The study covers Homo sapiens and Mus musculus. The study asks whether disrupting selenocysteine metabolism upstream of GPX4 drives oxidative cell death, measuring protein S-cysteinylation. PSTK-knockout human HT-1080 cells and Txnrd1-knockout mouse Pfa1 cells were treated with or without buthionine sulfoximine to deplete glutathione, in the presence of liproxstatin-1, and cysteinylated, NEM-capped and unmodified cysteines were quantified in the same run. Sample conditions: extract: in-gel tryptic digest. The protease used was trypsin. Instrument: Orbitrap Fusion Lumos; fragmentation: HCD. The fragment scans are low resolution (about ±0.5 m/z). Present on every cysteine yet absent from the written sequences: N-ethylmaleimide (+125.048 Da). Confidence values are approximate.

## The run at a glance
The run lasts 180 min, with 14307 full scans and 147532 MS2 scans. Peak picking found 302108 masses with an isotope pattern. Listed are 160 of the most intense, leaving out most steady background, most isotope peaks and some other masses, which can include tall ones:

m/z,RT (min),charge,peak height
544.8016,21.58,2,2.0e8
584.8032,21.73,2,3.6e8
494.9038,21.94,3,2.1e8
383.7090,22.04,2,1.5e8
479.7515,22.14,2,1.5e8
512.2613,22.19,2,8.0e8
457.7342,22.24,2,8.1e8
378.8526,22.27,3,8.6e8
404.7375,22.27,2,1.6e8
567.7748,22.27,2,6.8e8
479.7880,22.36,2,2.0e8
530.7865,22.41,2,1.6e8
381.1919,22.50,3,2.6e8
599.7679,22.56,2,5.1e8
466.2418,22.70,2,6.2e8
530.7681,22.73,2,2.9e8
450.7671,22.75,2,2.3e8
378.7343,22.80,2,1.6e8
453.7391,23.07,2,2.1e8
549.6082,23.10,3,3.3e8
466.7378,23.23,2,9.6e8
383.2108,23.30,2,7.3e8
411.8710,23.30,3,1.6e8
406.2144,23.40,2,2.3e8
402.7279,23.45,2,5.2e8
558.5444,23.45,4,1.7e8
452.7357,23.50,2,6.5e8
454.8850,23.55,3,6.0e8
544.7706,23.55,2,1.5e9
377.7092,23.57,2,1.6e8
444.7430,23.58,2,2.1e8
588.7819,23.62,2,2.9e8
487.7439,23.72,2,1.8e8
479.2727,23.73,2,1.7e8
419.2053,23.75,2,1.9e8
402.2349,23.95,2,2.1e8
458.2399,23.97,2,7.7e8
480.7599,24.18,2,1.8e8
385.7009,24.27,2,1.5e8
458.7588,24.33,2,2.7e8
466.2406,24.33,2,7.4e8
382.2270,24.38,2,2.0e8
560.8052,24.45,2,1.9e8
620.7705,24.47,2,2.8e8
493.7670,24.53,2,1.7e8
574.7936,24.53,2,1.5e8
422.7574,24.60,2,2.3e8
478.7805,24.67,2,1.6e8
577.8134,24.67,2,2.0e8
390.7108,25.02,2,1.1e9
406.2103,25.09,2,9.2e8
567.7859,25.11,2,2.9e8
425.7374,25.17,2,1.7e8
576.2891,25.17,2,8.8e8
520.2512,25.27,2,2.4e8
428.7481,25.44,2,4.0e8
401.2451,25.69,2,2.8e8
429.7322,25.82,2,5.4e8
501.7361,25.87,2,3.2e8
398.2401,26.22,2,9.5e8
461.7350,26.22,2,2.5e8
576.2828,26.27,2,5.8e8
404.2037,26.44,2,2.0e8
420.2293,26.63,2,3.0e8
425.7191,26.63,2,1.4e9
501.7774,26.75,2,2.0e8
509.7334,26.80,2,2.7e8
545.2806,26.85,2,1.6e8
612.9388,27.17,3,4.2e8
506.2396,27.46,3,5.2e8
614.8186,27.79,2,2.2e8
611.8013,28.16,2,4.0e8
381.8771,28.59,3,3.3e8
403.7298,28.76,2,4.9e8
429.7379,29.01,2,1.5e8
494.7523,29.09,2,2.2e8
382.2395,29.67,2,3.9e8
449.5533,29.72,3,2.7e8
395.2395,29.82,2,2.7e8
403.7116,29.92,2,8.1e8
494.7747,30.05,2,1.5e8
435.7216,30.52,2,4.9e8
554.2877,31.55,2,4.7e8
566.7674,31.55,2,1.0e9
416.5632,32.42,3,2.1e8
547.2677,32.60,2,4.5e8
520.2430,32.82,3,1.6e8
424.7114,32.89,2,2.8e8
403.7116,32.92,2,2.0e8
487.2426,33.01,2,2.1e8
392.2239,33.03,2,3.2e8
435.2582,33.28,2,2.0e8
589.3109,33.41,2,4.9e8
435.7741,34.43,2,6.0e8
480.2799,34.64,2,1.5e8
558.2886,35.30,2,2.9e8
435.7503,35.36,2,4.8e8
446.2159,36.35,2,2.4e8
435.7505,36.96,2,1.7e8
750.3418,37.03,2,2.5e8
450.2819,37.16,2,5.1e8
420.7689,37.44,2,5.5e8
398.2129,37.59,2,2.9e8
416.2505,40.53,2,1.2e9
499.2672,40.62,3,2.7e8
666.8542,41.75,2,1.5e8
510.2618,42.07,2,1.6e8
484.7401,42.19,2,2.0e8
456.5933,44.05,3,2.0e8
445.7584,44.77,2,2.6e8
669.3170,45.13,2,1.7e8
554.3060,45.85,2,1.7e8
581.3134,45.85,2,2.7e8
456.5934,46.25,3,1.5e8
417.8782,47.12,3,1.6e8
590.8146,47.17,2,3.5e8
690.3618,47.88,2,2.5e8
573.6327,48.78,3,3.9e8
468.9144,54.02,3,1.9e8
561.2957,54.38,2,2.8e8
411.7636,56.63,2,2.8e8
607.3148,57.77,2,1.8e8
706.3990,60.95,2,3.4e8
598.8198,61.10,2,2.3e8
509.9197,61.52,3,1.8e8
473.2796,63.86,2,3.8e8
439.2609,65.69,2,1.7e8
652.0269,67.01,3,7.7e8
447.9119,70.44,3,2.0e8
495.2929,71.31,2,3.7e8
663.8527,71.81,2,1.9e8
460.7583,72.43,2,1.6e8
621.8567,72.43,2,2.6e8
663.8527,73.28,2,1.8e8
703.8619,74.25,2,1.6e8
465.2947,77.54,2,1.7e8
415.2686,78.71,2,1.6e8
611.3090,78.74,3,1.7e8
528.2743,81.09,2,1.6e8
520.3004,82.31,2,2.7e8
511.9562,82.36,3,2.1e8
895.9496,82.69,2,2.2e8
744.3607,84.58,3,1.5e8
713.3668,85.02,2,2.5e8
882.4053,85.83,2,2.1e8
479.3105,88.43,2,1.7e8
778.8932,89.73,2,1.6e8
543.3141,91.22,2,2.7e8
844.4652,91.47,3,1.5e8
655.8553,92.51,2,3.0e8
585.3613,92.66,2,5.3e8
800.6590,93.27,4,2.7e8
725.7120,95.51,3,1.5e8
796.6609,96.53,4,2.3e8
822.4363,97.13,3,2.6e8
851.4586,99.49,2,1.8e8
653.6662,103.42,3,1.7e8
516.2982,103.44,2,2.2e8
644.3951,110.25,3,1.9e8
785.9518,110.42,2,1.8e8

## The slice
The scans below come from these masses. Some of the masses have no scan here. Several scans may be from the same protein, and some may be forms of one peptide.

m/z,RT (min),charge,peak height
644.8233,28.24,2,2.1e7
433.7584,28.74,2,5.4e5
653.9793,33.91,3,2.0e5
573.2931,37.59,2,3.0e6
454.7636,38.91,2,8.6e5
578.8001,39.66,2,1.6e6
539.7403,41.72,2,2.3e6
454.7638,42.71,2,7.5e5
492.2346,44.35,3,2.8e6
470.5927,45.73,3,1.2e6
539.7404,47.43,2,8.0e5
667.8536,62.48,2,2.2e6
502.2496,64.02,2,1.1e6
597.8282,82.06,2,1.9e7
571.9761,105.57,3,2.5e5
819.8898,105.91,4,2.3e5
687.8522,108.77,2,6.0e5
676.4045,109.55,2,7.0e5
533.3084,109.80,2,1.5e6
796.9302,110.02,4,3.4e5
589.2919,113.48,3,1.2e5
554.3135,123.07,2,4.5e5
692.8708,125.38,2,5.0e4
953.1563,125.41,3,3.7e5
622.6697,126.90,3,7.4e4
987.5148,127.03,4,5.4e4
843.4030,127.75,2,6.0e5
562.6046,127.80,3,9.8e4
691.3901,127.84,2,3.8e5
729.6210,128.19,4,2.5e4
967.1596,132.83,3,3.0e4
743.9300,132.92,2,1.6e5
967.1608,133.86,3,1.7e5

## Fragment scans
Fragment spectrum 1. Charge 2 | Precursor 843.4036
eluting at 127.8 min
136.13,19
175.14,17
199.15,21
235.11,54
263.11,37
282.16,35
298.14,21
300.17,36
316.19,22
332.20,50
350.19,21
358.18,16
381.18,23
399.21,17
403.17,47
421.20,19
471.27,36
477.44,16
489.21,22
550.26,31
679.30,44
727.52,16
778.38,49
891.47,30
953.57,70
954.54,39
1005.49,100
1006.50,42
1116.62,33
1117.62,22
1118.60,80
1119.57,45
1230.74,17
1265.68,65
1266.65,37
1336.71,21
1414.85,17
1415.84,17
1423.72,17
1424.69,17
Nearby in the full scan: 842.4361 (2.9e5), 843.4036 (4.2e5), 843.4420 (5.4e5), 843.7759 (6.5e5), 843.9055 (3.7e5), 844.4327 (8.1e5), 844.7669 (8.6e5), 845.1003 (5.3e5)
Candidates: {"DFSAFINLVEFCR": "99%"}
From: DNA-dependent protein kinase catalytic subunit (PRKDC, P78527, Homo sapiens)
Fragment annotation: 175.14 = y1, 403.17 = y2, 550.26 = y3, 679.30 = y4, 778.38 = y5, 891.47 = y6, 1005.49 = y7, 1118.60 = y8, 1265.68 = y9, 1336.71 = y10, 1423.72 = y11, 263.11 = b2, 350.19 = b3, 421.20 = b4, 332.20 = b3-H2O, 235.11 = a2, 1006.50 = y7 M+1, 1119.57 = y8 M+1, 1266.65 = y9 M+1, 1424.69 = y11 M+1

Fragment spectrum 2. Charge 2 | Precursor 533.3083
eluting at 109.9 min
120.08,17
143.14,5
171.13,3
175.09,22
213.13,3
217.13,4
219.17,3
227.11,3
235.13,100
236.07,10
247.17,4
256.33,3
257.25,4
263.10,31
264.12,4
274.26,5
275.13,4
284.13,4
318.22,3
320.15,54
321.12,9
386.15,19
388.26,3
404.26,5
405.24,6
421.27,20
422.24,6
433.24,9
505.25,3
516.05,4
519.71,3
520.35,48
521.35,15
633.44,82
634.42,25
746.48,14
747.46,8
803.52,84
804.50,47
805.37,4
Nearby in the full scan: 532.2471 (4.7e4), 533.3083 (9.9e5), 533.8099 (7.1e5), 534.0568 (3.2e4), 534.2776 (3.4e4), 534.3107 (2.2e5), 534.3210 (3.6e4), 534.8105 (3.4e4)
Candidates: {"DFGLLVFVR": "99%"}
From: DNA-dependent protein kinase catalytic subunit (PRKDC, P78527, Homo sapiens)
Fragment annotation: 175.09 = y1, 274.26 = y2, 421.27 = y3, 520.35 = y4, 633.44 = y5, 746.48 = y6, 803.52 = y7, 263.10 = b2, 320.15 = b3, 433.24 = b4, 257.25 = y2-NH3, 404.26 = y3-NH3, 235.13 = a2, 405.24 = a4, 120.08 = imm F, 422.24 = y3 M+1, 521.35 = y4 M+1, 634.42 = y5 M+1, 747.46 = y6 M+1, 804.50 = y7 M+1

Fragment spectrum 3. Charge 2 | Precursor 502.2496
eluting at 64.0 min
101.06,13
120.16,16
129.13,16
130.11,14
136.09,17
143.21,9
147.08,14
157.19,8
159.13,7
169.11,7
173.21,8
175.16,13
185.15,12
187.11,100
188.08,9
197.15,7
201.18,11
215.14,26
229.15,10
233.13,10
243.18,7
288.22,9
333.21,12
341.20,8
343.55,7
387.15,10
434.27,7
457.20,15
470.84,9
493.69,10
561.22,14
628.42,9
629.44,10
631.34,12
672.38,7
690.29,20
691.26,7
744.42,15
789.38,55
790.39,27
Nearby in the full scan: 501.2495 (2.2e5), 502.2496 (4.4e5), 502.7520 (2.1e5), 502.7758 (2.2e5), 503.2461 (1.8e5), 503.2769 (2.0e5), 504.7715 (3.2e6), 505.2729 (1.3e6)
Candidates: {"TLVECWK": "98%"}
From: DNA-dependent protein kinase catalytic subunit (PRKDC, P78527, Homo sapiens)
Fragment annotation: 147.08 = y1, 333.21 = y2, 561.22 = y3, 690.29 = y4, 789.38 = y5, 215.14 = b2, 129.13 = y1-H2O, 672.38 = y4-H2O, 197.15 = b2-H2O, 187.11 = a2, 159.13 = imm W, 691.26 = y4 M+1, 790.39 = y5 M+1

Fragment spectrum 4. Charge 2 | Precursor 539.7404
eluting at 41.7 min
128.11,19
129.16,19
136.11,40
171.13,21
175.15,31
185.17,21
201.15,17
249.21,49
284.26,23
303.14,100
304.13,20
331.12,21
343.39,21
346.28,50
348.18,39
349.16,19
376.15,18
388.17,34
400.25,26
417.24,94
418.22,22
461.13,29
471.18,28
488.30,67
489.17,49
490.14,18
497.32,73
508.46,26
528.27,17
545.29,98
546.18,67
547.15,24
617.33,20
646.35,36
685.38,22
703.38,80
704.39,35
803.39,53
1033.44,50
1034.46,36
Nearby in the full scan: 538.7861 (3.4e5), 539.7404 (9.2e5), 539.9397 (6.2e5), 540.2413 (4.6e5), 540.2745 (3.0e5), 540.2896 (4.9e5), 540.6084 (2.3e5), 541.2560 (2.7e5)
Candidates: {"CFGTGAAGNR": "99%"}
From: DNA-dependent protein kinase catalytic subunit (PRKDC, P78527, Homo sapiens)
Fragment annotation: 175.15 = y1, 346.28 = y3, 417.24 = y4, 488.30 = y5, 545.29 = y6, 646.35 = y7, 703.38 = y8, 376.15 = b2, 400.25 = y4-NH3, 471.18 = y5-NH3, 528.27 = y6-NH3, 685.38 = y8-H2O, 343.39 = y8-H2O^2, 201.15 = a1, 348.18 = a2, 418.22 = y4 M+1, 704.39 = y8 M+1

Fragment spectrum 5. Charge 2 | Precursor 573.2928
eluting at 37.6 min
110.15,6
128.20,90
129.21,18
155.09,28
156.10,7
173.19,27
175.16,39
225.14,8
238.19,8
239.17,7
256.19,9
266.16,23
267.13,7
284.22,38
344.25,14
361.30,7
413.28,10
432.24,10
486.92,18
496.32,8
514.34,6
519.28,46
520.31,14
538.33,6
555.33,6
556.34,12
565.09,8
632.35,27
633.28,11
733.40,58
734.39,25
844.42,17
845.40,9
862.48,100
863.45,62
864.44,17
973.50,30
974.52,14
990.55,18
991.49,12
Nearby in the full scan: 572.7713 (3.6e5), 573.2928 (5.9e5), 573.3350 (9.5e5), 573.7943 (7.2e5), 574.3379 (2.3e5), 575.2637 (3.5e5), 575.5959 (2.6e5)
Candidates: {"(ac)-LQETLSAADR": "85%"}
From: DNA-dependent protein kinase catalytic subunit (PRKDC, P78527, Homo sapiens)
Fragment annotation: 175.16 = y1, 361.30 = y3, 432.24 = y4, 519.28 = y5, 632.35 = y6, 733.40 = y7, 862.48 = y8, 990.55 = y9, 156.10 = b1, 284.22 = b2, 413.28 = b3, 514.34 = b4, 344.25 = y3-NH3, 844.42 = y8-H2O, 973.50 = y9-NH3, 486.92 = y9-H2O^2, 266.16 = b2-H2O, 496.32 = b4-H2O, 128.20 = a1, 256.19 = a2, 520.31 = y5 M+1, 633.28 = y6 M+1, 734.39 = y7 M+1, 863.45 = y8 M+1, 974.52 = y9-NH3 M+1, 991.49 = y9 M+1

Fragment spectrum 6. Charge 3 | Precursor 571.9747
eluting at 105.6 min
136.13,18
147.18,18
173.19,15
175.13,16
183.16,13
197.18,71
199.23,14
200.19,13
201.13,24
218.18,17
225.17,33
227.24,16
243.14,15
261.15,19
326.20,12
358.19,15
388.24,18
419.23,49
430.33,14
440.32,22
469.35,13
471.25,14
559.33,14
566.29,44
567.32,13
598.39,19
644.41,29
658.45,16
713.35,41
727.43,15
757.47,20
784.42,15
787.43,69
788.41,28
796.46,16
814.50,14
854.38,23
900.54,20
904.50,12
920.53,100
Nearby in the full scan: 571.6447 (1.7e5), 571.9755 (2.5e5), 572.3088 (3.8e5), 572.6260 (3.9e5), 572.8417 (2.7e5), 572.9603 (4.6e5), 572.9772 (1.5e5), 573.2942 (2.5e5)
Candidates: {"KNILEESLCELVAK": "99%"}
From: DNA-dependent protein kinase catalytic subunit (PRKDC, P78527, Homo sapiens)
Fragment annotation: 147.18 = y1, 218.18 = y2, 430.33 = y4, 559.33 = y5, 787.43 = y6, 900.54 = y7, 243.14 = b2, 469.35 = b4, 598.39 = b5, 727.43 = b6, 814.50 = b7, 201.13 = y2-NH3, 225.17 = b2-H2O, 796.46 = b7-H2O, 784.42 = b13^2 or y13-H2O^2, 566.29 = prec-H2O^3, 788.41 = y6 M+1

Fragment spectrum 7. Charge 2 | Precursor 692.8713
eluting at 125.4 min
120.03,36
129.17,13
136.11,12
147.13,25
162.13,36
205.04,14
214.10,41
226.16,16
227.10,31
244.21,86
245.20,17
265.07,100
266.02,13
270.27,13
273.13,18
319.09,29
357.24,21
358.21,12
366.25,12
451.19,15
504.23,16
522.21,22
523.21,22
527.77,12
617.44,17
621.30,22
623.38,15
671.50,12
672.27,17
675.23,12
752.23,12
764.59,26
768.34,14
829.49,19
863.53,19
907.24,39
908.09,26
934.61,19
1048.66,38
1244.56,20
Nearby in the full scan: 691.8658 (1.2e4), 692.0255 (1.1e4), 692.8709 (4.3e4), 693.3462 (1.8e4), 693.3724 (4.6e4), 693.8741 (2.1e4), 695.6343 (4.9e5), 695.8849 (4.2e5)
Candidates: {"(ac)-FM(ox)NAVFFLLPK": "85%"}
From: DNA-dependent protein kinase catalytic subunit (PRKDC, P78527, Homo sapiens)
Fragment annotation: 147.13 = y1, 244.21 = y2, 357.24 = y3, 617.44 = y5, 764.59 = y6, 863.53 = y7, 934.61 = y8, 1048.66 = y9, 451.19 = b3, 522.21 = b4, 621.30 = b5, 768.34 = b6, 129.17 = y1-H2O, 226.16 = y2-H2O, 319.09 = b2-H2O, 504.23 = b4-H2O, 162.13 = a1, 120.03 = imm F

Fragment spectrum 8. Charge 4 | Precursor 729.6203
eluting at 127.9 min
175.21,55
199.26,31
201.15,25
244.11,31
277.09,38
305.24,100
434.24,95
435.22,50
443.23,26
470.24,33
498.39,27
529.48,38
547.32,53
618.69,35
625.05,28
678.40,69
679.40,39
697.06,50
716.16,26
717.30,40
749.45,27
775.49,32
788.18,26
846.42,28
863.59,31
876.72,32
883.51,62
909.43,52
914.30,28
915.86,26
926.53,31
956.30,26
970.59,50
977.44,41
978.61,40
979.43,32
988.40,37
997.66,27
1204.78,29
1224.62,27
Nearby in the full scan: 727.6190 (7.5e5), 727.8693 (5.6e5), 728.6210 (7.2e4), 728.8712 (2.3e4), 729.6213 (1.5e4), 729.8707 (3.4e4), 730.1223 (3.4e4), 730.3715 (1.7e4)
Candidates: {"(ac)-VYELLGLLGEVHPSEM(ox)INNAENLFR": "40%"}
From: DNA-dependent protein kinase catalytic subunit (PRKDC, P78527, Homo sapiens), if the peptide is right
Fragment annotation: 175.21 = y1, 678.40 = y5, 749.45 = y6, 863.59 = y7, 977.44 = y8, 305.24 = b2, 434.24 = b3, 547.32 = b4, 717.30 = b6, 775.49 = b14^2, 846.42 = y7-NH3, 277.09 = a2, 679.40 = y5 M+1

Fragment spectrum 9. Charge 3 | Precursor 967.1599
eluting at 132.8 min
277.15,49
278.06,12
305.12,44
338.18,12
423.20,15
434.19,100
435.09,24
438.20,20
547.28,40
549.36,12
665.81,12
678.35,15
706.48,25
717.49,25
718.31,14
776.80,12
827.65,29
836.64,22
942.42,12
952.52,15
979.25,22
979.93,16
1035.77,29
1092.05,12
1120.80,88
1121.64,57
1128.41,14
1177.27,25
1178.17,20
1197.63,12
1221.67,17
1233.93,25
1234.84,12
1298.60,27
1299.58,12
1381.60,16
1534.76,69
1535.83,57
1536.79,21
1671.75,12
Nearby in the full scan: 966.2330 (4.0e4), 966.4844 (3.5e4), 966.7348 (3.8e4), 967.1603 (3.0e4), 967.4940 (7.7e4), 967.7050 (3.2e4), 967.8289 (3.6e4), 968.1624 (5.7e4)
Candidates: {"(ac)-VYELLGLLGEVHPSEMINNAENLFR": "90%"}
From: DNA-dependent protein kinase catalytic subunit (PRKDC, P78527, Homo sapiens)
Fragment annotation: 549.36 = y4, 678.35 = y5, 1221.67 = y10, 1534.76 = y13, 1671.75 = y14, 836.64 = y14^2, 979.25 = y17^2, 1035.77 = y18^2, 1092.05 = y19^2, 1120.80 = y20^2, 1177.27 = y21^2, 1233.93 = y22^2, 1298.60 = y23^2, 305.12 = b2, 434.19 = b3, 547.28 = b4, 717.49 = b6, 277.15 = a2, 435.09 = b3 M+1, 718.31 = b6 M+1, 1535.83 = y13 M+1

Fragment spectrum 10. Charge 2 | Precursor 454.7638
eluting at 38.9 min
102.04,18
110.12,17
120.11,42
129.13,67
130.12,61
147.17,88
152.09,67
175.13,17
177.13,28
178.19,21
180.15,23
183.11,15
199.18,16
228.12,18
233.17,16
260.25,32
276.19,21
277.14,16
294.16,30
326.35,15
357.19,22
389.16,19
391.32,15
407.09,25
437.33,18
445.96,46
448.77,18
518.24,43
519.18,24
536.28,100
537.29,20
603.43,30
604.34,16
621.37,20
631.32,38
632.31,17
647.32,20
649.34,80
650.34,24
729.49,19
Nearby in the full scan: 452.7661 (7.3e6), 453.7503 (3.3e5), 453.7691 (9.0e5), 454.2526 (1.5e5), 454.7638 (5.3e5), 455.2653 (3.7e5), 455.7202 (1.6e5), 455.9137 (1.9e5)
Candidates: {"(ac)-HNLEIIK": "90%"}
From: DNA-dependent protein kinase catalytic subunit (PRKDC, P78527, Homo sapiens)
Fragment annotation: 147.17 = y1, 260.25 = y2, 729.49 = y6, 180.15 = b1, 294.16 = b2, 536.28 = b4, 649.34 = b5, 129.13 = y1-H2O, 276.19 = b2-H2O, 389.16 = b3-H2O, 518.24 = b4-H2O, 631.32 = b5-H2O, 152.09 = a1, 621.37 = a5, 445.96 = prec-H2O^2, 110.12 = imm H, 537.29 = b4 M+1, 650.34 = b5 M+1

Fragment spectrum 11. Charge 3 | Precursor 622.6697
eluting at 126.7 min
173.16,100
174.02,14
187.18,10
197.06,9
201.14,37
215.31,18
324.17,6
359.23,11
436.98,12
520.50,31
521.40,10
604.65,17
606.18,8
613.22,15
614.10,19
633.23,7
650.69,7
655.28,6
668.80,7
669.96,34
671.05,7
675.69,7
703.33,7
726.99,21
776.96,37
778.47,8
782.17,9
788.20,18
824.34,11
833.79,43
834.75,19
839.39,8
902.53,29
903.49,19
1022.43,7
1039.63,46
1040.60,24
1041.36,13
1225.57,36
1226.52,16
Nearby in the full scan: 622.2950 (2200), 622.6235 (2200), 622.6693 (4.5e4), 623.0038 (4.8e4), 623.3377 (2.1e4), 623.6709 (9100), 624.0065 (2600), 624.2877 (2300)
Candidates: {"SLLTLLWHCSLDALR": "99%"}
From: DNA-dependent protein kinase catalytic subunit (PRKDC, P78527, Homo sapiens)
Fragment annotation: 359.23 = y3, 902.53 = y7, 1039.63 = y8, 520.50 = y8^2, 1225.57 = y9, 613.22 = y9^2, 669.96 = y10^2, 776.96 = y12^2, 833.79 = y13^2, 201.14 = b2, 1022.43 = y8-NH3, 173.16 = a2, 903.49 = y7 M+1, 1040.60 = y8 M+1, 1226.52 = y9 M+1

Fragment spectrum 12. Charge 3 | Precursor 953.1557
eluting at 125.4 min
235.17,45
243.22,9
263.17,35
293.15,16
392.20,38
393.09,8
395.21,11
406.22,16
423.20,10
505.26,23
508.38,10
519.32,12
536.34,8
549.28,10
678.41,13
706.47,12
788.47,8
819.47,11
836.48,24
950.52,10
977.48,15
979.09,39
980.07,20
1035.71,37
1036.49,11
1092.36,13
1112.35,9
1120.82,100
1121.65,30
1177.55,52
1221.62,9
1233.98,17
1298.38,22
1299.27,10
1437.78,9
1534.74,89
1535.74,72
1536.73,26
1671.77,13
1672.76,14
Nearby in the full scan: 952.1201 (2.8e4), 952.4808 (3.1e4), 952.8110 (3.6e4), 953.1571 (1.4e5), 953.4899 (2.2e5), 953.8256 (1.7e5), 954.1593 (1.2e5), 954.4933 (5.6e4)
Compared with scan 9, the neutral mass is about 42.01 Da lighter. Recurring here: that scan's y14^2, y17^2, y18^2, y19^2, y20^2, y21^2, y22^2 and y23^2. Moved by the same mass: scan 9's b2 to 263.17, b3 to 392.20, b4 to 505.26.
Candidates: {"VYELLGLLGEVHPSEMINNAENLFR": "99%"}
From: DNA-dependent protein kinase catalytic subunit (PRKDC, P78527, Homo sapiens)
Fragment annotation: 549.28 = y4, 678.41 = y5, 977.48 = y8, 1221.62 = y10, 1437.78 = y12, 1534.74 = y13, 1671.77 = y14, 836.48 = y14^2, 950.52 = y16^2, 979.09 = y17^2, 1035.71 = y18^2, 1092.36 = y19^2, 1120.82 = y20^2, 1177.55 = y21^2, 1233.98 = y22^2, 1298.38 = y23^2, 263.17 = b2, 392.20 = b3, 505.26 = b4, 788.47 = b7, 235.17 = a2, 393.09 = b3 M+1, 1535.74 = y13 M+1, 1672.76 = y14 M+1

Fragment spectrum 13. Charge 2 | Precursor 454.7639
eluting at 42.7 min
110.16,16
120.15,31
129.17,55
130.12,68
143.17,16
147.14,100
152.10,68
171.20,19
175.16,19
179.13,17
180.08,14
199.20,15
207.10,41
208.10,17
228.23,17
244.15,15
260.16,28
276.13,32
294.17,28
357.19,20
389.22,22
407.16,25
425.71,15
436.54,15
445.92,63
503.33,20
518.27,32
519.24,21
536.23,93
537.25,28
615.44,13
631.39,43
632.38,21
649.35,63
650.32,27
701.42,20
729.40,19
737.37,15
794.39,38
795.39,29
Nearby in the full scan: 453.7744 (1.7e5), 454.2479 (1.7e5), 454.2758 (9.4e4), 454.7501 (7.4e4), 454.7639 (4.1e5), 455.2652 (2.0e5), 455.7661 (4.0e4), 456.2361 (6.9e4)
Same precursor as scan 10, but 4 min later. Recurring here: that scan's b1, b2, b4, b5, y1, y2 and y6.
Candidates: {"(ac)-HNLEIIK": "90%"}
From: DNA-dependent protein kinase catalytic subunit (PRKDC, P78527, Homo sapiens)
Fragment annotation: 147.14 = y1, 260.16 = y2, 615.44 = y5, 729.40 = y6, 180.08 = b1, 294.17 = b2, 407.16 = b3, 536.23 = b4, 649.35 = b5, 129.17 = y1-H2O, 130.12 = y1-NH3, 276.13 = b2-H2O, 389.22 = b3-H2O, 518.27 = b4-H2O, 152.10 = a1, 445.92 = prec-H2O^2, 110.16 = imm H, 537.25 = b4 M+1, 650.32 = b5 M+1

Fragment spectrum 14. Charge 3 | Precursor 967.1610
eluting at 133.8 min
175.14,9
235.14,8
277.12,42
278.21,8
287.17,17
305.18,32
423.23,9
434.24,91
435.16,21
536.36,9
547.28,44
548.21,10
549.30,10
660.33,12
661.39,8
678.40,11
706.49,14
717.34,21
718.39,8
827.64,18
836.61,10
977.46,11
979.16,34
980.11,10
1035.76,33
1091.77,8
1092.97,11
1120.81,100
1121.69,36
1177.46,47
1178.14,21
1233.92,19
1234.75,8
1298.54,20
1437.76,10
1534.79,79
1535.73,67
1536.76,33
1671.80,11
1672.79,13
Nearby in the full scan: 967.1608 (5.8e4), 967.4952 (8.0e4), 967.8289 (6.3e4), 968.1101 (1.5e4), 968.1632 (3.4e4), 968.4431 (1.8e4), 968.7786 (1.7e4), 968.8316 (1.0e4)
Same precursor as scan 9. Recurring here: scan 9's y14, y14^2, y17^2, y18^2, y20^2, y21^2, y22^2 and y23^2.
Candidates: {"(ac)-VYELLGLLGEVHPSEMINNAENLFR": "90%"}
From: DNA-dependent protein kinase catalytic subunit (PRKDC, P78527, Homo sapiens)
Fragment annotation: 175.14 = y1, 549.30 = y4, 678.40 = y5, 977.46 = y8, 1437.76 = y12, 1534.79 = y13, 1671.80 = y14, 836.61 = y14^2, 979.16 = y17^2, 1035.76 = y18^2, 1120.81 = y20^2, 1177.46 = y21^2, 1233.92 = y22^2, 1298.54 = y23^2, 305.18 = b2, 434.24 = b3, 547.28 = b4, 660.33 = b5, 717.34 = b6, 827.64 = y14-H2O^2, 287.17 = b2-H2O, 277.12 = a2, 435.16 = b3 M+1, 548.21 = b4 M+1, 718.39 = b6 M+1, 1535.73 = y13 M+1, 1672.79 = y14 M+1

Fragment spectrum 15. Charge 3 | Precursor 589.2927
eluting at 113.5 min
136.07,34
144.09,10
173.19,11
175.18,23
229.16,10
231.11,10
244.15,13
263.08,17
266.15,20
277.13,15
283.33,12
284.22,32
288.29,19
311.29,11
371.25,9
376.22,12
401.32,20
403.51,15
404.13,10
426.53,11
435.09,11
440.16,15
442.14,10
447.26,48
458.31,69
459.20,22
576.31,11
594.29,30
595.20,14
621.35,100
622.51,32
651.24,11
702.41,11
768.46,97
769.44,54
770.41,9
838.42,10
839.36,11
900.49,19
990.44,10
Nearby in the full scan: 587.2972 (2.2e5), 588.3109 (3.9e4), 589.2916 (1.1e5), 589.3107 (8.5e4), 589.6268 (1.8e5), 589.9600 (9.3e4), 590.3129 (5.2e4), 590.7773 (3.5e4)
Candidates: {"(ac)-LQYFM(ox)EQFYGIIR": "90%"}
From: DNA-dependent protein kinase catalytic subunit (PRKDC, P78527, Homo sapiens)
Fragment annotation: 175.18 = y1, 288.29 = y2, 401.32 = y3, 458.31 = y4, 621.35 = y5, 311.29 = y5^2, 768.46 = y6, 284.22 = b2, 447.26 = b3, 594.29 = b4, 266.15 = b2-H2O, 576.31 = b4-H2O, 136.07 = imm Y, 459.20 = y4 M+1, 595.20 = b4 M+1, 622.51 = y5 M+1, 769.44 = y6 M+1

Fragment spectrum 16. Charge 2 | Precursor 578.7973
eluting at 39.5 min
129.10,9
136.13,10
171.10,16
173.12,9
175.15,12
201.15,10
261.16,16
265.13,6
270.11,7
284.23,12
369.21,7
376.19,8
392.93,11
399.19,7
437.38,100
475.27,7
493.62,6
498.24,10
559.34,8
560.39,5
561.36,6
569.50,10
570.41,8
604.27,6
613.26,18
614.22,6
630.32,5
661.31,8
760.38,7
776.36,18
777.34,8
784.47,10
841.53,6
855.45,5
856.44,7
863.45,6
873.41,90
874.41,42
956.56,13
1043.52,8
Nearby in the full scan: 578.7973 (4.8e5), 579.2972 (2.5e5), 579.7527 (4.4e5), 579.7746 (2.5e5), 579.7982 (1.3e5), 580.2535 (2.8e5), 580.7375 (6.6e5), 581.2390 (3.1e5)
Candidates: {"LGLPGDEVDNK": "99%"}
From: DNA-dependent protein kinase catalytic subunit (PRKDC, P78527, Homo sapiens)
Fragment annotation: 261.16 = y2, 376.19 = y3, 475.27 = y4, 604.27 = y5, 776.36 = y7, 873.41 = y8, 437.38 = y8^2, 1043.52 = y10, 171.10 = b2, 284.23 = b3, 129.10 = y1-H2O, 855.45 = y8-H2O, 856.44 = y8-NH3, 777.34 = y7 M+1, 874.41 = y8 M+1

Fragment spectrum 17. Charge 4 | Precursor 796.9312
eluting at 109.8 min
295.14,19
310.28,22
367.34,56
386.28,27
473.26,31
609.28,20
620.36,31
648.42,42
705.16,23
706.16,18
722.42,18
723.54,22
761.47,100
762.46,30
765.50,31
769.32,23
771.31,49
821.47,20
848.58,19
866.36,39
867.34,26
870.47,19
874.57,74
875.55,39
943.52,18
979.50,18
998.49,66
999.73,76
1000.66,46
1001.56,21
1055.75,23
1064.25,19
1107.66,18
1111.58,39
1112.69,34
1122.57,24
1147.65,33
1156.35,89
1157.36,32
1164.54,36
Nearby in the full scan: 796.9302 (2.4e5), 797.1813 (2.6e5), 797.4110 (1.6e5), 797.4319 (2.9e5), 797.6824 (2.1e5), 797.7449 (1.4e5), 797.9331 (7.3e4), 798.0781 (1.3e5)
Candidates: {"(ac)-AGLLHNILPSQSTDLHHSVGTELLSLVYK": "35%"}
From: DNA-dependent protein kinase catalytic subunit (PRKDC, P78527, Homo sapiens), if the peptide is right
Fragment annotation: 310.28 = y2, 609.28 = y5, 722.42 = y6, 1122.57 = y10, 723.54 = y13^2, 848.58 = y15^2, 1064.25 = y19^2, 1107.66 = y20^2, 1156.35 = y21^2, 771.31 = y21^3, 648.42 = b6, 761.47 = b7, 874.57 = b8, 870.47 = b16^2, 943.52 = a9, 762.46 = b7 M+1, 875.55 = b8 M+1

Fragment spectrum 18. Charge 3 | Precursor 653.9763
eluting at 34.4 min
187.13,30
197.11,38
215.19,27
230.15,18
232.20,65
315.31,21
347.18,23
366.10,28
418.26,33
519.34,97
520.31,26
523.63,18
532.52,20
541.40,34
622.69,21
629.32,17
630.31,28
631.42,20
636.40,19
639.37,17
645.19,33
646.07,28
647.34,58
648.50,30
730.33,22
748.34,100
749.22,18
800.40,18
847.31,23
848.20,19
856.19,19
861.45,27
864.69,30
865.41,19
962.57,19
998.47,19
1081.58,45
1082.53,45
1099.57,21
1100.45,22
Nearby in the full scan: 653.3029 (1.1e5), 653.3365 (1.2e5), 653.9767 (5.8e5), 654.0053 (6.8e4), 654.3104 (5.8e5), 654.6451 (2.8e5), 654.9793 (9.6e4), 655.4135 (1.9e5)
Candidates: {"(ac)-ATQQQHDFTLTQTADGR": "85%"}
From: DNA-dependent protein kinase catalytic subunit (PRKDC, P78527, Homo sapiens)
Fragment annotation: 232.20 = y2, 347.18 = y3, 418.26 = y4, 519.34 = y5, 647.34 = y6, 748.34 = y7, 861.45 = y8, 962.57 = y9, 215.19 = b2, 998.47 = b8, 1099.57 = b9, 629.32 = y6-H2O, 630.31 = y6-NH3, 730.33 = y7-H2O, 800.40 = y14-H2O^2, 197.11 = b2-H2O, 541.40 = b9-H2O^2, 187.13 = a2, 864.69 = b15^2 or y15-H2O^2, 520.31 = y5 M+1, 648.50 = y6 M+1, 749.22 = y7 M+1

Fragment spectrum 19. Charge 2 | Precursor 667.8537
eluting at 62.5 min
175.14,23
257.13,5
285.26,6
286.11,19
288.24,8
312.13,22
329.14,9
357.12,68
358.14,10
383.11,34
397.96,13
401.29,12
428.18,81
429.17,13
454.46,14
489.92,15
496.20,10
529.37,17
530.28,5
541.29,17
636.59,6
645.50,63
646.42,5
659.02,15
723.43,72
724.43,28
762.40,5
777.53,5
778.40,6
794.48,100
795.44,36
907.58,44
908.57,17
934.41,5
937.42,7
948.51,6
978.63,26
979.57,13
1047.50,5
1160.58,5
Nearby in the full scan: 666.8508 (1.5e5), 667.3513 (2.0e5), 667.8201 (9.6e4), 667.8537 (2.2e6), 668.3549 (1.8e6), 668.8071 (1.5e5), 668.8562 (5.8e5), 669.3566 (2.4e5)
Candidates: {"CGAALAGHQLIR": "99%"}
From: DNA-dependent protein kinase catalytic subunit (PRKDC, P78527, Homo sapiens)
Fragment annotation: 175.14 = y1, 288.24 = y2, 401.29 = y3, 529.37 = y4, 723.43 = y6, 794.48 = y7, 397.96 = y7^2, 907.58 = y8, 454.46 = y8^2, 978.63 = y9, 489.92 = y9^2, 286.11 = b2, 357.12 = b3, 428.18 = b4, 541.29 = b5, 934.41 = b9, 1047.50 = b10, 1160.58 = b11, 777.53 = y7-NH3, 329.14 = a3, 778.40 = a8, 659.02 = prec-H2O^2, 358.14 = b3 M+1, 429.17 = b4 M+1, 530.28 = y4 M+1, 724.43 = y6 M+1, 795.44 = y7 M+1, 908.57 = y8 M+1, 979.57 = y9 M+1

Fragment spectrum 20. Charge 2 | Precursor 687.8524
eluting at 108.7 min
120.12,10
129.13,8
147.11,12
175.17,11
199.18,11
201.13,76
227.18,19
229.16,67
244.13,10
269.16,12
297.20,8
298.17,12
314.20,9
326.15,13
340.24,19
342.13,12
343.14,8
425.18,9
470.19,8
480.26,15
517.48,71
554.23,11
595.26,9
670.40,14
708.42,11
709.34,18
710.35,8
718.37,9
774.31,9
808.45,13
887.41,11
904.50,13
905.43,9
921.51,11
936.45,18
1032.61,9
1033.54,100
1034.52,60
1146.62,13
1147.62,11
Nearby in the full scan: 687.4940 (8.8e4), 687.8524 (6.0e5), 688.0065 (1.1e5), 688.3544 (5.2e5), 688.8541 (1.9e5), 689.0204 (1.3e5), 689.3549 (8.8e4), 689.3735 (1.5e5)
Candidates: {"DILPCLDGYLK": "99%"}
From: DNA-dependent protein kinase catalytic subunit (PRKDC, P78527, Homo sapiens)
Fragment annotation: 147.11 = y1, 480.26 = y4, 595.26 = y5, 298.17 = y5^2, 708.42 = y6, 936.45 = y7, 1033.54 = y8, 517.48 = y8^2, 1146.62 = y9, 229.16 = b2, 342.13 = b3, 129.13 = y1-H2O, 201.13 = a2, 314.20 = a3, 1034.52 = y8 M+1, 1147.62 = y9 M+1

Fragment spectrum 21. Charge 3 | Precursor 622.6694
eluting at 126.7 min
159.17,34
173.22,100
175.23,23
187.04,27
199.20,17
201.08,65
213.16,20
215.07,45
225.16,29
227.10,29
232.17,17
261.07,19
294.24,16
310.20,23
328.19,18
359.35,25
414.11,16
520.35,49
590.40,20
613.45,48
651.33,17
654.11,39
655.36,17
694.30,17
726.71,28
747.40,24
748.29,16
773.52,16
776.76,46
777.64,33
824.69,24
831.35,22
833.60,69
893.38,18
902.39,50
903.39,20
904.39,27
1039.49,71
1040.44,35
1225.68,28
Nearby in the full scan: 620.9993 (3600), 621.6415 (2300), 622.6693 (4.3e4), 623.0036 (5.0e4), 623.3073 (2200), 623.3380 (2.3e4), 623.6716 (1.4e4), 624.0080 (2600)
Same precursor as scan 11 and at about the same time. The peaks in common include scan 11's y3, y7, y8, y8^2, y9, y9^2, y12^2 and y13^2.
Candidates: {"SLLTLLWHCSLDALR": "99%"}
From: DNA-dependent protein kinase catalytic subunit (PRKDC, P78527, Homo sapiens)
Fragment annotation: 175.23 = y1, 359.35 = y3, 294.24 = y5^2, 902.39 = y7, 1039.49 = y8, 520.35 = y8^2, 1225.68 = y9, 613.45 = y9^2, 726.71 = y11^2, 776.76 = y12^2, 833.60 = y13^2, 201.08 = b2, 414.11 = b7^2, 824.69 = y13-H2O^2, 173.22 = a2, 159.17 = imm W, 903.39 = y7 M+1, 1040.44 = y8 M+1

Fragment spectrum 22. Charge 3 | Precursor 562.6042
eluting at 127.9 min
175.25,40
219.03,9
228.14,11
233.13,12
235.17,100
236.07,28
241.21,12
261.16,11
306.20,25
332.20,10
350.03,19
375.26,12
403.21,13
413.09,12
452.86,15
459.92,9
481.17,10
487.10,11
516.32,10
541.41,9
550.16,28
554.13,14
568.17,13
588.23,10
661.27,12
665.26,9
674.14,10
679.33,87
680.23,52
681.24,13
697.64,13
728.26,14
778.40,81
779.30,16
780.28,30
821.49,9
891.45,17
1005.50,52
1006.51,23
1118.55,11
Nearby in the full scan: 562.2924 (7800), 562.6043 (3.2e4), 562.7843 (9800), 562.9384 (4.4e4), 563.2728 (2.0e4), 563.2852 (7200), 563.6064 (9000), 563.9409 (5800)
The same neutral mass as scan 1, at another charge and at about the same time. Recurring here: scan 1's y1, y2, y3, y4, y5, y6, y7 and y8.
Candidates: {"DFSAFINLVEFCR": "99%"}
From: DNA-dependent protein kinase catalytic subunit (PRKDC, P78527, Homo sapiens)
Fragment annotation: 175.25 = y1, 403.21 = y2, 550.16 = y3, 679.33 = y4, 778.40 = y5, 891.45 = y6, 1005.50 = y7, 1118.55 = y8, 350.03 = b3, 568.17 = b5, 661.27 = y4-H2O, 235.17 = a2, 332.20 = b3-H2O or b6-H2O^2, 779.30 = y5 M+1, 1006.51 = y7 M+1

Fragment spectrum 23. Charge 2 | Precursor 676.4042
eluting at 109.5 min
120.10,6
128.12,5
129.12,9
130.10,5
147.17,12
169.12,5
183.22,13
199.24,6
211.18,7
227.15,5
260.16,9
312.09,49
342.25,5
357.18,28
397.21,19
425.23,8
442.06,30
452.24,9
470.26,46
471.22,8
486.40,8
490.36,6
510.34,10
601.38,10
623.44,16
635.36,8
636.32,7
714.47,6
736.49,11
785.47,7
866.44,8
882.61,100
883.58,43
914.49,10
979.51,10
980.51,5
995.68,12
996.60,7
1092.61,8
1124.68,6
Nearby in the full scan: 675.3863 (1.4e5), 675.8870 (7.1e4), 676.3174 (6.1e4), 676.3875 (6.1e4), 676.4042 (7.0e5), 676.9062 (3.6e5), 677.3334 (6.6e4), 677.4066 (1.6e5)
Candidates: {"CKIPALDLLIK": "99%"}
From: DNA-dependent protein kinase catalytic subunit (PRKDC, P78527, Homo sapiens)
Fragment annotation: 147.17 = y1, 260.16 = y2, 486.40 = y4, 601.38 = y5, 714.47 = y6, 785.47 = y7, 882.61 = y8, 442.06 = y8^2, 995.68 = y9, 357.18 = b2, 470.26 = b3, 866.44 = b7, 979.51 = b8, 1092.61 = b9, 129.12 = y1-H2O, 452.24 = b3-H2O, 471.22 = b3 M+1, 883.58 = y8 M+1, 980.51 = b8 M+1, 996.60 = y9 M+1

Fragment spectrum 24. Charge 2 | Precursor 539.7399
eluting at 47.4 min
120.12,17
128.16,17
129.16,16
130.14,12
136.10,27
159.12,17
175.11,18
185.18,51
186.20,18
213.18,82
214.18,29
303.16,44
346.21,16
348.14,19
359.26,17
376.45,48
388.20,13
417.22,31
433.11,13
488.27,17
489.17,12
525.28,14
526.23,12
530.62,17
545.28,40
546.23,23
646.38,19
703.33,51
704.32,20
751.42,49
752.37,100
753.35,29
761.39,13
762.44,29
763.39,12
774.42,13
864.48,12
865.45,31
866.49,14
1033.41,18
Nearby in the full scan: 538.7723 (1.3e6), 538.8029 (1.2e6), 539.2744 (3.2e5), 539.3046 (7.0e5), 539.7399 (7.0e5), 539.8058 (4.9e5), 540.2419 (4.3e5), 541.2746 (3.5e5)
Same precursor as scan 4, but 6 min later. Recurring here: that scan's y1, y3, y4, y5, y6, y7 and y8.
Candidates: {"CFGTGAAGNR": "99%"}
From: DNA-dependent protein kinase catalytic subunit (PRKDC, P78527, Homo sapiens)
Fragment annotation: 175.11 = y1, 346.21 = y3, 417.22 = y4, 488.27 = y5, 545.28 = y6, 646.38 = y7, 703.33 = y8, 433.11 = b3, 348.14 = a2, 530.62 = prec-H2O^2, 120.12 = imm F, 704.32 = y8 M+1

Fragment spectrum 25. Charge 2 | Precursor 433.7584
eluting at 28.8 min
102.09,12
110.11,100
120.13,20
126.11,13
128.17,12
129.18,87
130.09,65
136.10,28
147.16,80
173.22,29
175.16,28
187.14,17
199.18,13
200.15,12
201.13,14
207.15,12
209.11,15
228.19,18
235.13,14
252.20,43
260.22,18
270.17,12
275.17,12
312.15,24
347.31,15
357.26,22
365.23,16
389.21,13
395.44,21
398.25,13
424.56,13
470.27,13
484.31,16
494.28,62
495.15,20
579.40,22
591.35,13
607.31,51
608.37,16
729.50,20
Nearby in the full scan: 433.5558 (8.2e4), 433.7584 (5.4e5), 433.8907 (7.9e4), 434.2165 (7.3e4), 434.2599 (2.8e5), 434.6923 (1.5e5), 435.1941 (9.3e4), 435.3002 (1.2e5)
Compared with scan 10, this peptide measures about 42.01 Da lighter. Recurring here: scan 10's y1, y2 and y6. Shifted by that mass: scan 10's b2 to 252.20, b4 to 494.28, b5 to 607.31.
Candidates: {"HNLEIIK": "98%"}
From: DNA-dependent protein kinase catalytic subunit (PRKDC, P78527, Homo sapiens)
Fragment annotation: 147.16 = y1, 260.22 = y2, 729.50 = y6, 252.20 = b2, 365.23 = b3, 494.28 = b4, 607.31 = b5, 129.18 = y1-H2O, 484.31 = y4-H2O, 235.13 = b2-NH3, 347.31 = b3-H2O, 579.40 = a5, 495.15 = b4 M+1, 608.37 = b5 M+1

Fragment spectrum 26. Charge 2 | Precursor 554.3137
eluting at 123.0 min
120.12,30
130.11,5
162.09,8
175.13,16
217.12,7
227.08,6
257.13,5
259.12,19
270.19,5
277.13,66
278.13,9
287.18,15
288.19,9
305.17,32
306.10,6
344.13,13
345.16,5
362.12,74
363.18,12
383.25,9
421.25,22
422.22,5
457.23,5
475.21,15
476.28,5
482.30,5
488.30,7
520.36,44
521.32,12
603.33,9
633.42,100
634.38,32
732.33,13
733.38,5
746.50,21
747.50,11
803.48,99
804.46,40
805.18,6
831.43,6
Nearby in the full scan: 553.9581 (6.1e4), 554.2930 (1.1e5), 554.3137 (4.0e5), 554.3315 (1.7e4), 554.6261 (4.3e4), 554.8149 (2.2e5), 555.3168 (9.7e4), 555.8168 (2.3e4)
Compared with scan 2, this peptide measures about 42.01 Da heavier. The peaks in common include that scan's y1, y3, y4, y5, y6 and y7. Moved by the same mass: that scan's b2 to 305.17, b3 to 362.12, b4 to 475.21.
Candidates: {"(ac)-DFGLLVFVR": "65%"}
From: DNA-dependent protein kinase catalytic subunit (PRKDC, P78527, Homo sapiens), if the peptide is right
Fragment annotation: 175.13 = y1, 421.25 = y3, 520.36 = y4, 633.42 = y5, 746.50 = y6, 803.48 = y7, 305.17 = b2, 362.12 = b3, 475.21 = b4, 257.13 = y2-NH3, 287.18 = b2-H2O, 344.13 = b3-H2O, 457.23 = b4-H2O, 130.11 = a1, 277.13 = a2, 120.12 = imm F, 363.18 = b3 M+1, 422.22 = y3 M+1, 476.28 = b4 M+1, 521.32 = y4 M+1, 634.38 = y5 M+1, 747.50 = y6 M+1, 804.46 = y7 M+1

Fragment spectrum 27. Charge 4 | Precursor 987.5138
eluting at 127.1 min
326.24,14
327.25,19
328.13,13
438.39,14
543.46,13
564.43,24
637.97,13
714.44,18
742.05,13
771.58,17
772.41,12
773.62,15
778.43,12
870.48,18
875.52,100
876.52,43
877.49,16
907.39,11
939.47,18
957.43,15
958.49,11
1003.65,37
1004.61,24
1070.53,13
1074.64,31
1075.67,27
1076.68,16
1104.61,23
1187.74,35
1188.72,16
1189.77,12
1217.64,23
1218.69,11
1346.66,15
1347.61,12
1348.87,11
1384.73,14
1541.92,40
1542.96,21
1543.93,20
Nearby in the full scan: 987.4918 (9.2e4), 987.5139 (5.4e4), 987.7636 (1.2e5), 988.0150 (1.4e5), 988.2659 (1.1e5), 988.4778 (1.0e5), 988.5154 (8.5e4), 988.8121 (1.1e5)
Candidates: {"DVLKEEGVSFLINTFEGGGCGQPSGILAQPTLLYLR": "90%"}
From: DNA-dependent protein kinase catalytic subunit (PRKDC, P78527, Homo sapiens)
Fragment annotation: 564.43 = y4, 778.43 = y6, 875.52 = y7, 1003.65 = y8, 1074.64 = y9, 1187.74 = y10, 1541.92 = y14, 714.44 = b6, 870.48 = b8, 957.43 = b9, 1104.61 = b10, 1217.64 = b11, 773.62 = b14^2, 939.47 = b9-H2O, 438.39 = y7^2 or b4-H2O, 771.58 = y14^2 or b7, 876.52 = y7 M+1, 1004.61 = y8 M+1, 1075.67 = y9 M+1, 1188.72 = y10 M+1, 1218.69 = b11 M+1, 1542.96 = y14 M+1

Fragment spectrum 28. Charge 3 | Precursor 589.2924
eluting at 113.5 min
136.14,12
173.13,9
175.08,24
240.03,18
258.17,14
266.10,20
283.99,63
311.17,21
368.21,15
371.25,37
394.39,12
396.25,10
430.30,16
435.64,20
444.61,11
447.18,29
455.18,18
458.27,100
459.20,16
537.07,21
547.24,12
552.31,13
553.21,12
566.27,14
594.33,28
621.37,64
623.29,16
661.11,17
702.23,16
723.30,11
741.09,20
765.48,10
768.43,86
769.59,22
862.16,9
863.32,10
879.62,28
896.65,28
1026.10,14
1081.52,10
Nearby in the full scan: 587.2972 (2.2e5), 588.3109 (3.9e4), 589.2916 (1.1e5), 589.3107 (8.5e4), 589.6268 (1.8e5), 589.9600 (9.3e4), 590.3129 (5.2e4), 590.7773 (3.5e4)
Same precursor as scan 15 and at about the same time. Shared peaks include scan 15's b2, b3, b4, y1, y4, y5, y5^2 and y6.
Candidates: {"(ac)-LQYFM(ox)EQFYGIIR": "85%"}
From: DNA-dependent protein kinase catalytic subunit (PRKDC, P78527, Homo sapiens)
Fragment annotation: 175.08 = y1, 458.27 = y4, 621.37 = y5, 311.17 = y5^2, 768.43 = y6, 283.99 = b2, 447.18 = b3, 594.33 = b4, 371.25 = b5^2, 435.64 = b6^2, 266.10 = b2-H2O, 723.30 = b5-H2O, 566.27 = a4, 136.14 = imm Y, 459.20 = y4 M+1, 769.59 = y6 M+1

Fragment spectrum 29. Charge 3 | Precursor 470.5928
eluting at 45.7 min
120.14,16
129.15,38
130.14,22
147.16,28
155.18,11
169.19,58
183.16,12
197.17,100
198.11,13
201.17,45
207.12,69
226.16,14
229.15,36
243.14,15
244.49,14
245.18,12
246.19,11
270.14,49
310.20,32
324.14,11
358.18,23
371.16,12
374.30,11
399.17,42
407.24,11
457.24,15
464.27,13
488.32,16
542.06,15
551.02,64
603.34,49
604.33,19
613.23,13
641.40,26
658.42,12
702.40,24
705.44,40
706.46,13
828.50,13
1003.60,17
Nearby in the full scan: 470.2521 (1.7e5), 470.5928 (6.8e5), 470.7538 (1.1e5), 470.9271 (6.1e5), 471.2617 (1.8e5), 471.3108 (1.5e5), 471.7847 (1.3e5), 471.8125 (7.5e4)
Candidates: {"(+26)-LGLPGDEVDNKVK": "85%"}
From: DNA-dependent protein kinase catalytic subunit (PRKDC, P78527, Homo sapiens)
Fragment annotation: 147.16 = y1, 246.19 = y2, 374.30 = y3, 488.32 = y4, 603.34 = y5, 702.40 = y6, 1003.60 = y9, 551.02 = y10^2, 197.17 = b2, 310.20 = b3, 407.24 = b4, 464.27 = b5, 129.15 = y1-H2O, 169.19 = a2, 229.15 = y2-NH3 or y6-H2O^3, 604.33 = y5 M+1

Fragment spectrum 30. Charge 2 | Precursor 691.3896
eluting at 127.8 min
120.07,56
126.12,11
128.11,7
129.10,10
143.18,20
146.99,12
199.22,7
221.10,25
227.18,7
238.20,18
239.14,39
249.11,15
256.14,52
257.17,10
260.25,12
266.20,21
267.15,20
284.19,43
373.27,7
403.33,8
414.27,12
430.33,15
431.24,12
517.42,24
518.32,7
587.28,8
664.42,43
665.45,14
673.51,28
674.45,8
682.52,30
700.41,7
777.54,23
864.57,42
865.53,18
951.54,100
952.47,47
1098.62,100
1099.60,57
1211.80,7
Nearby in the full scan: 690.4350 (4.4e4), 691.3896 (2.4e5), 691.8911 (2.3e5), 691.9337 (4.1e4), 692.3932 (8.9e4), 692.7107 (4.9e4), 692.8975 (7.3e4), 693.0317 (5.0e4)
Candidates: {"(ac)-QLFSSLFSGILK": "80%"}
From: DNA-dependent protein kinase catalytic subunit (PRKDC, P78527, Homo sapiens), if the peptide is right
Fragment annotation: 146.99 = y1, 260.25 = y2, 373.27 = y3, 430.33 = y4, 517.42 = y5, 664.42 = y6, 777.54 = y7, 864.57 = y8, 951.54 = y9, 1098.62 = y10, 1211.80 = y11, 284.19 = b2, 431.24 = b3, 518.32 = b4, 129.10 = y1-H2O, 266.20 = b2-H2O, 414.27 = b3-NH3, 587.28 = b5-H2O, 700.41 = b6-H2O, 143.18 = a1, 256.14 = a2, 403.33 = a3, 682.52 = prec-H2O^2, 120.07 = imm F, 665.45 = y6 M+1, 1099.60 = y10 M+1

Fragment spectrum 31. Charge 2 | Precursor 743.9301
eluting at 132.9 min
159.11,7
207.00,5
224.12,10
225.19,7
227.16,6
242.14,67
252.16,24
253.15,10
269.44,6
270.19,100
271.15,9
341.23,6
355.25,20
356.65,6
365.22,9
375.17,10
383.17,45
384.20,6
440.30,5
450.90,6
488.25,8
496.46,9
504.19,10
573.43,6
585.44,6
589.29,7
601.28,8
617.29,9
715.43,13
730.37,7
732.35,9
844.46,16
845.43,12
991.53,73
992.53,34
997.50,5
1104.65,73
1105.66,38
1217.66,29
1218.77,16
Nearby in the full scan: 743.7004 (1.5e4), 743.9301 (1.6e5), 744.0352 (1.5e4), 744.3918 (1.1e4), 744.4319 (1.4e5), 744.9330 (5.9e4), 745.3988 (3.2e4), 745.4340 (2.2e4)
Candidates: {"(ac)-NLLIFENLIDLK": "70%"}
From: DNA-dependent protein kinase catalytic subunit (PRKDC, P78527, Homo sapiens), if the peptide is right
Fragment annotation: 375.17 = y3, 488.25 = y4, 601.28 = y5, 715.43 = y6, 844.46 = y7, 991.53 = y8, 1104.65 = y9, 1217.66 = y10, 270.19 = b2, 383.17 = b3, 252.16 = b2-H2O, 365.22 = b3-H2O, 242.14 = a2, 355.25 = a3, 496.46 = y8^2 or b4, 384.20 = b3 M+1, 992.53 = y8 M+1, 1105.66 = y9 M+1, 1218.77 = y10 M+1

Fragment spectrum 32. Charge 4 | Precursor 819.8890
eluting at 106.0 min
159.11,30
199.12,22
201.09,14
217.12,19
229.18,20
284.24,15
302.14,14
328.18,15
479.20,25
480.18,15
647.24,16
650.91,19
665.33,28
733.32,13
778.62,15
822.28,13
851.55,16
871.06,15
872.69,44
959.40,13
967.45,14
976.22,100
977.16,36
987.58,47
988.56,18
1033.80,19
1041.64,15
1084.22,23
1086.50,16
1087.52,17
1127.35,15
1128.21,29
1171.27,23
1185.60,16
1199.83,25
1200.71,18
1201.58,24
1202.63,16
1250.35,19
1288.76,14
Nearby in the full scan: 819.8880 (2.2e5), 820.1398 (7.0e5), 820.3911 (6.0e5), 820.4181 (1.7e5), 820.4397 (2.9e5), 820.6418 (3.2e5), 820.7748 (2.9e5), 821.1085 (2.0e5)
Candidates: {"(ac)-SSFDWLTGSSTDPLVDHTSPSSDSLLFAHK": "80%"}
From: DNA-dependent protein kinase catalytic subunit (PRKDC, P78527, Homo sapiens), if the peptide is right
Fragment annotation: 284.24 = y2, 1201.58 = y11, 1288.76 = y12, 871.06 = y16^2, 976.22 = y18^2, 1033.80 = y19^2, 1084.22 = y20^2, 1171.27 = y22^2, 1199.83 = y23^2, 1250.35 = y24^2, 217.12 = b2, 479.20 = b4, 665.33 = b5, 1086.50 = y10-H2O, 199.12 = b2-H2O, 647.24 = b5-H2O, 159.11 = imm W, 1202.63 = y11 M+1

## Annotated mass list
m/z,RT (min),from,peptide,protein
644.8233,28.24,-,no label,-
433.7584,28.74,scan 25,HNLEIIK,PRKDC
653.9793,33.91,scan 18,(ac)-ATQQQHDFTLTQTADGR,PRKDC
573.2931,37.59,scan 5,(ac)-LQETLSAADR,PRKDC
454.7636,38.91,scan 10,(ac)-HNLEIIK,PRKDC
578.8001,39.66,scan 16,LGLPGDEVDNK,PRKDC
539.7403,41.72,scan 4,CFGTGAAGNR,PRKDC
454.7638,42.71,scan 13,(ac)-HNLEIIK,PRKDC
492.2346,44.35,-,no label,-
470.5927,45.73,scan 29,(+26)-LGLPGDEVDNKVK,PRKDC
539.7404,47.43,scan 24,CFGTGAAGNR,PRKDC
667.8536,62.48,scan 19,CGAALAGHQLIR,PRKDC
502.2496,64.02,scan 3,TLVECWK,PRKDC
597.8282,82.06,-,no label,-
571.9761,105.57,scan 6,KNILEESLCELVAK,PRKDC
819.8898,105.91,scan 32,(ac)-SSFDWLTGSSTDPLVDHTSPSSDSLLFAHK (uncertain),"PRKDC, if the peptide is right"
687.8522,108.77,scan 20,DILPCLDGYLK,PRKDC
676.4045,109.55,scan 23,CKIPALDLLIK,PRKDC
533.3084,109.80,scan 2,DFGLLVFVR,PRKDC
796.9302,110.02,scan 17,(ac)-AGLLHNILPSQSTDLHHSVGTELLSLVYK (only a guess),"PRKDC, if the peptide is right"
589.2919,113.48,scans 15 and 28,(ac)-LQYFM(ox)EQFYGIIR,PRKDC
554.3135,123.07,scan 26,(ac)-DFGLLVFVR (uncertain),"PRKDC, if the peptide is right"
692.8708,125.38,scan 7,(ac)-FM(ox)NAVFFLLPK,PRKDC
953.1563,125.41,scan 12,VYELLGLLGEVHPSEMINNAENLFR,PRKDC
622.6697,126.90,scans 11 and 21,SLLTLLWHCSLDALR,PRKDC
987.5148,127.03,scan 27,DVLKEEGVSFLINTFEGGGCGQPSGILAQPTLLYLR,PRKDC
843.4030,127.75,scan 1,DFSAFINLVEFCR,PRKDC
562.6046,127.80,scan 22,DFSAFINLVEFCR,PRKDC
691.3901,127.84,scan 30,(ac)-QLFSSLFSGILK (uncertain),"PRKDC, if the peptide is right"
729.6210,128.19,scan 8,(ac)-VYELLGLLGEVHPSEM(ox)INNAENLFR (only a guess),"PRKDC, if the peptide is right"
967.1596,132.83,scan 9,(ac)-VYELLGLLGEVHPSEMINNAENLFR,PRKDC
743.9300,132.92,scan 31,(ac)-NLLIFENLIDLK (uncertain),"PRKDC, if the peptide is right"
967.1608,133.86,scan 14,(ac)-VYELLGLLGEVHPSEMINNAENLFR,PRKDC

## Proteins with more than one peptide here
- Scans 1, 2, 3, 4, 5, 6, 7, 9, 10, 11, 12, 13, 14, 15, 16, 18, 19, 20, 21, 22, 23, 24, 25, 27, 28 and 29: 18 peptides of DNA-dependent protein kinase catalytic subunit (PRKDC, P78527, Homo sapiens). These scans cover residues 15-36, 62-70, 123-133, 174-198, 338-350, 619-631, 791-801, 1210-1245, 1312-1321, 1823-1837, 2233-2246, 2334-2347, 2378-2388, 2637-2653 and 2705-2717 of its 4128 residues. Scans 8, 17, 26, 30, 31 and 32 may belong here too.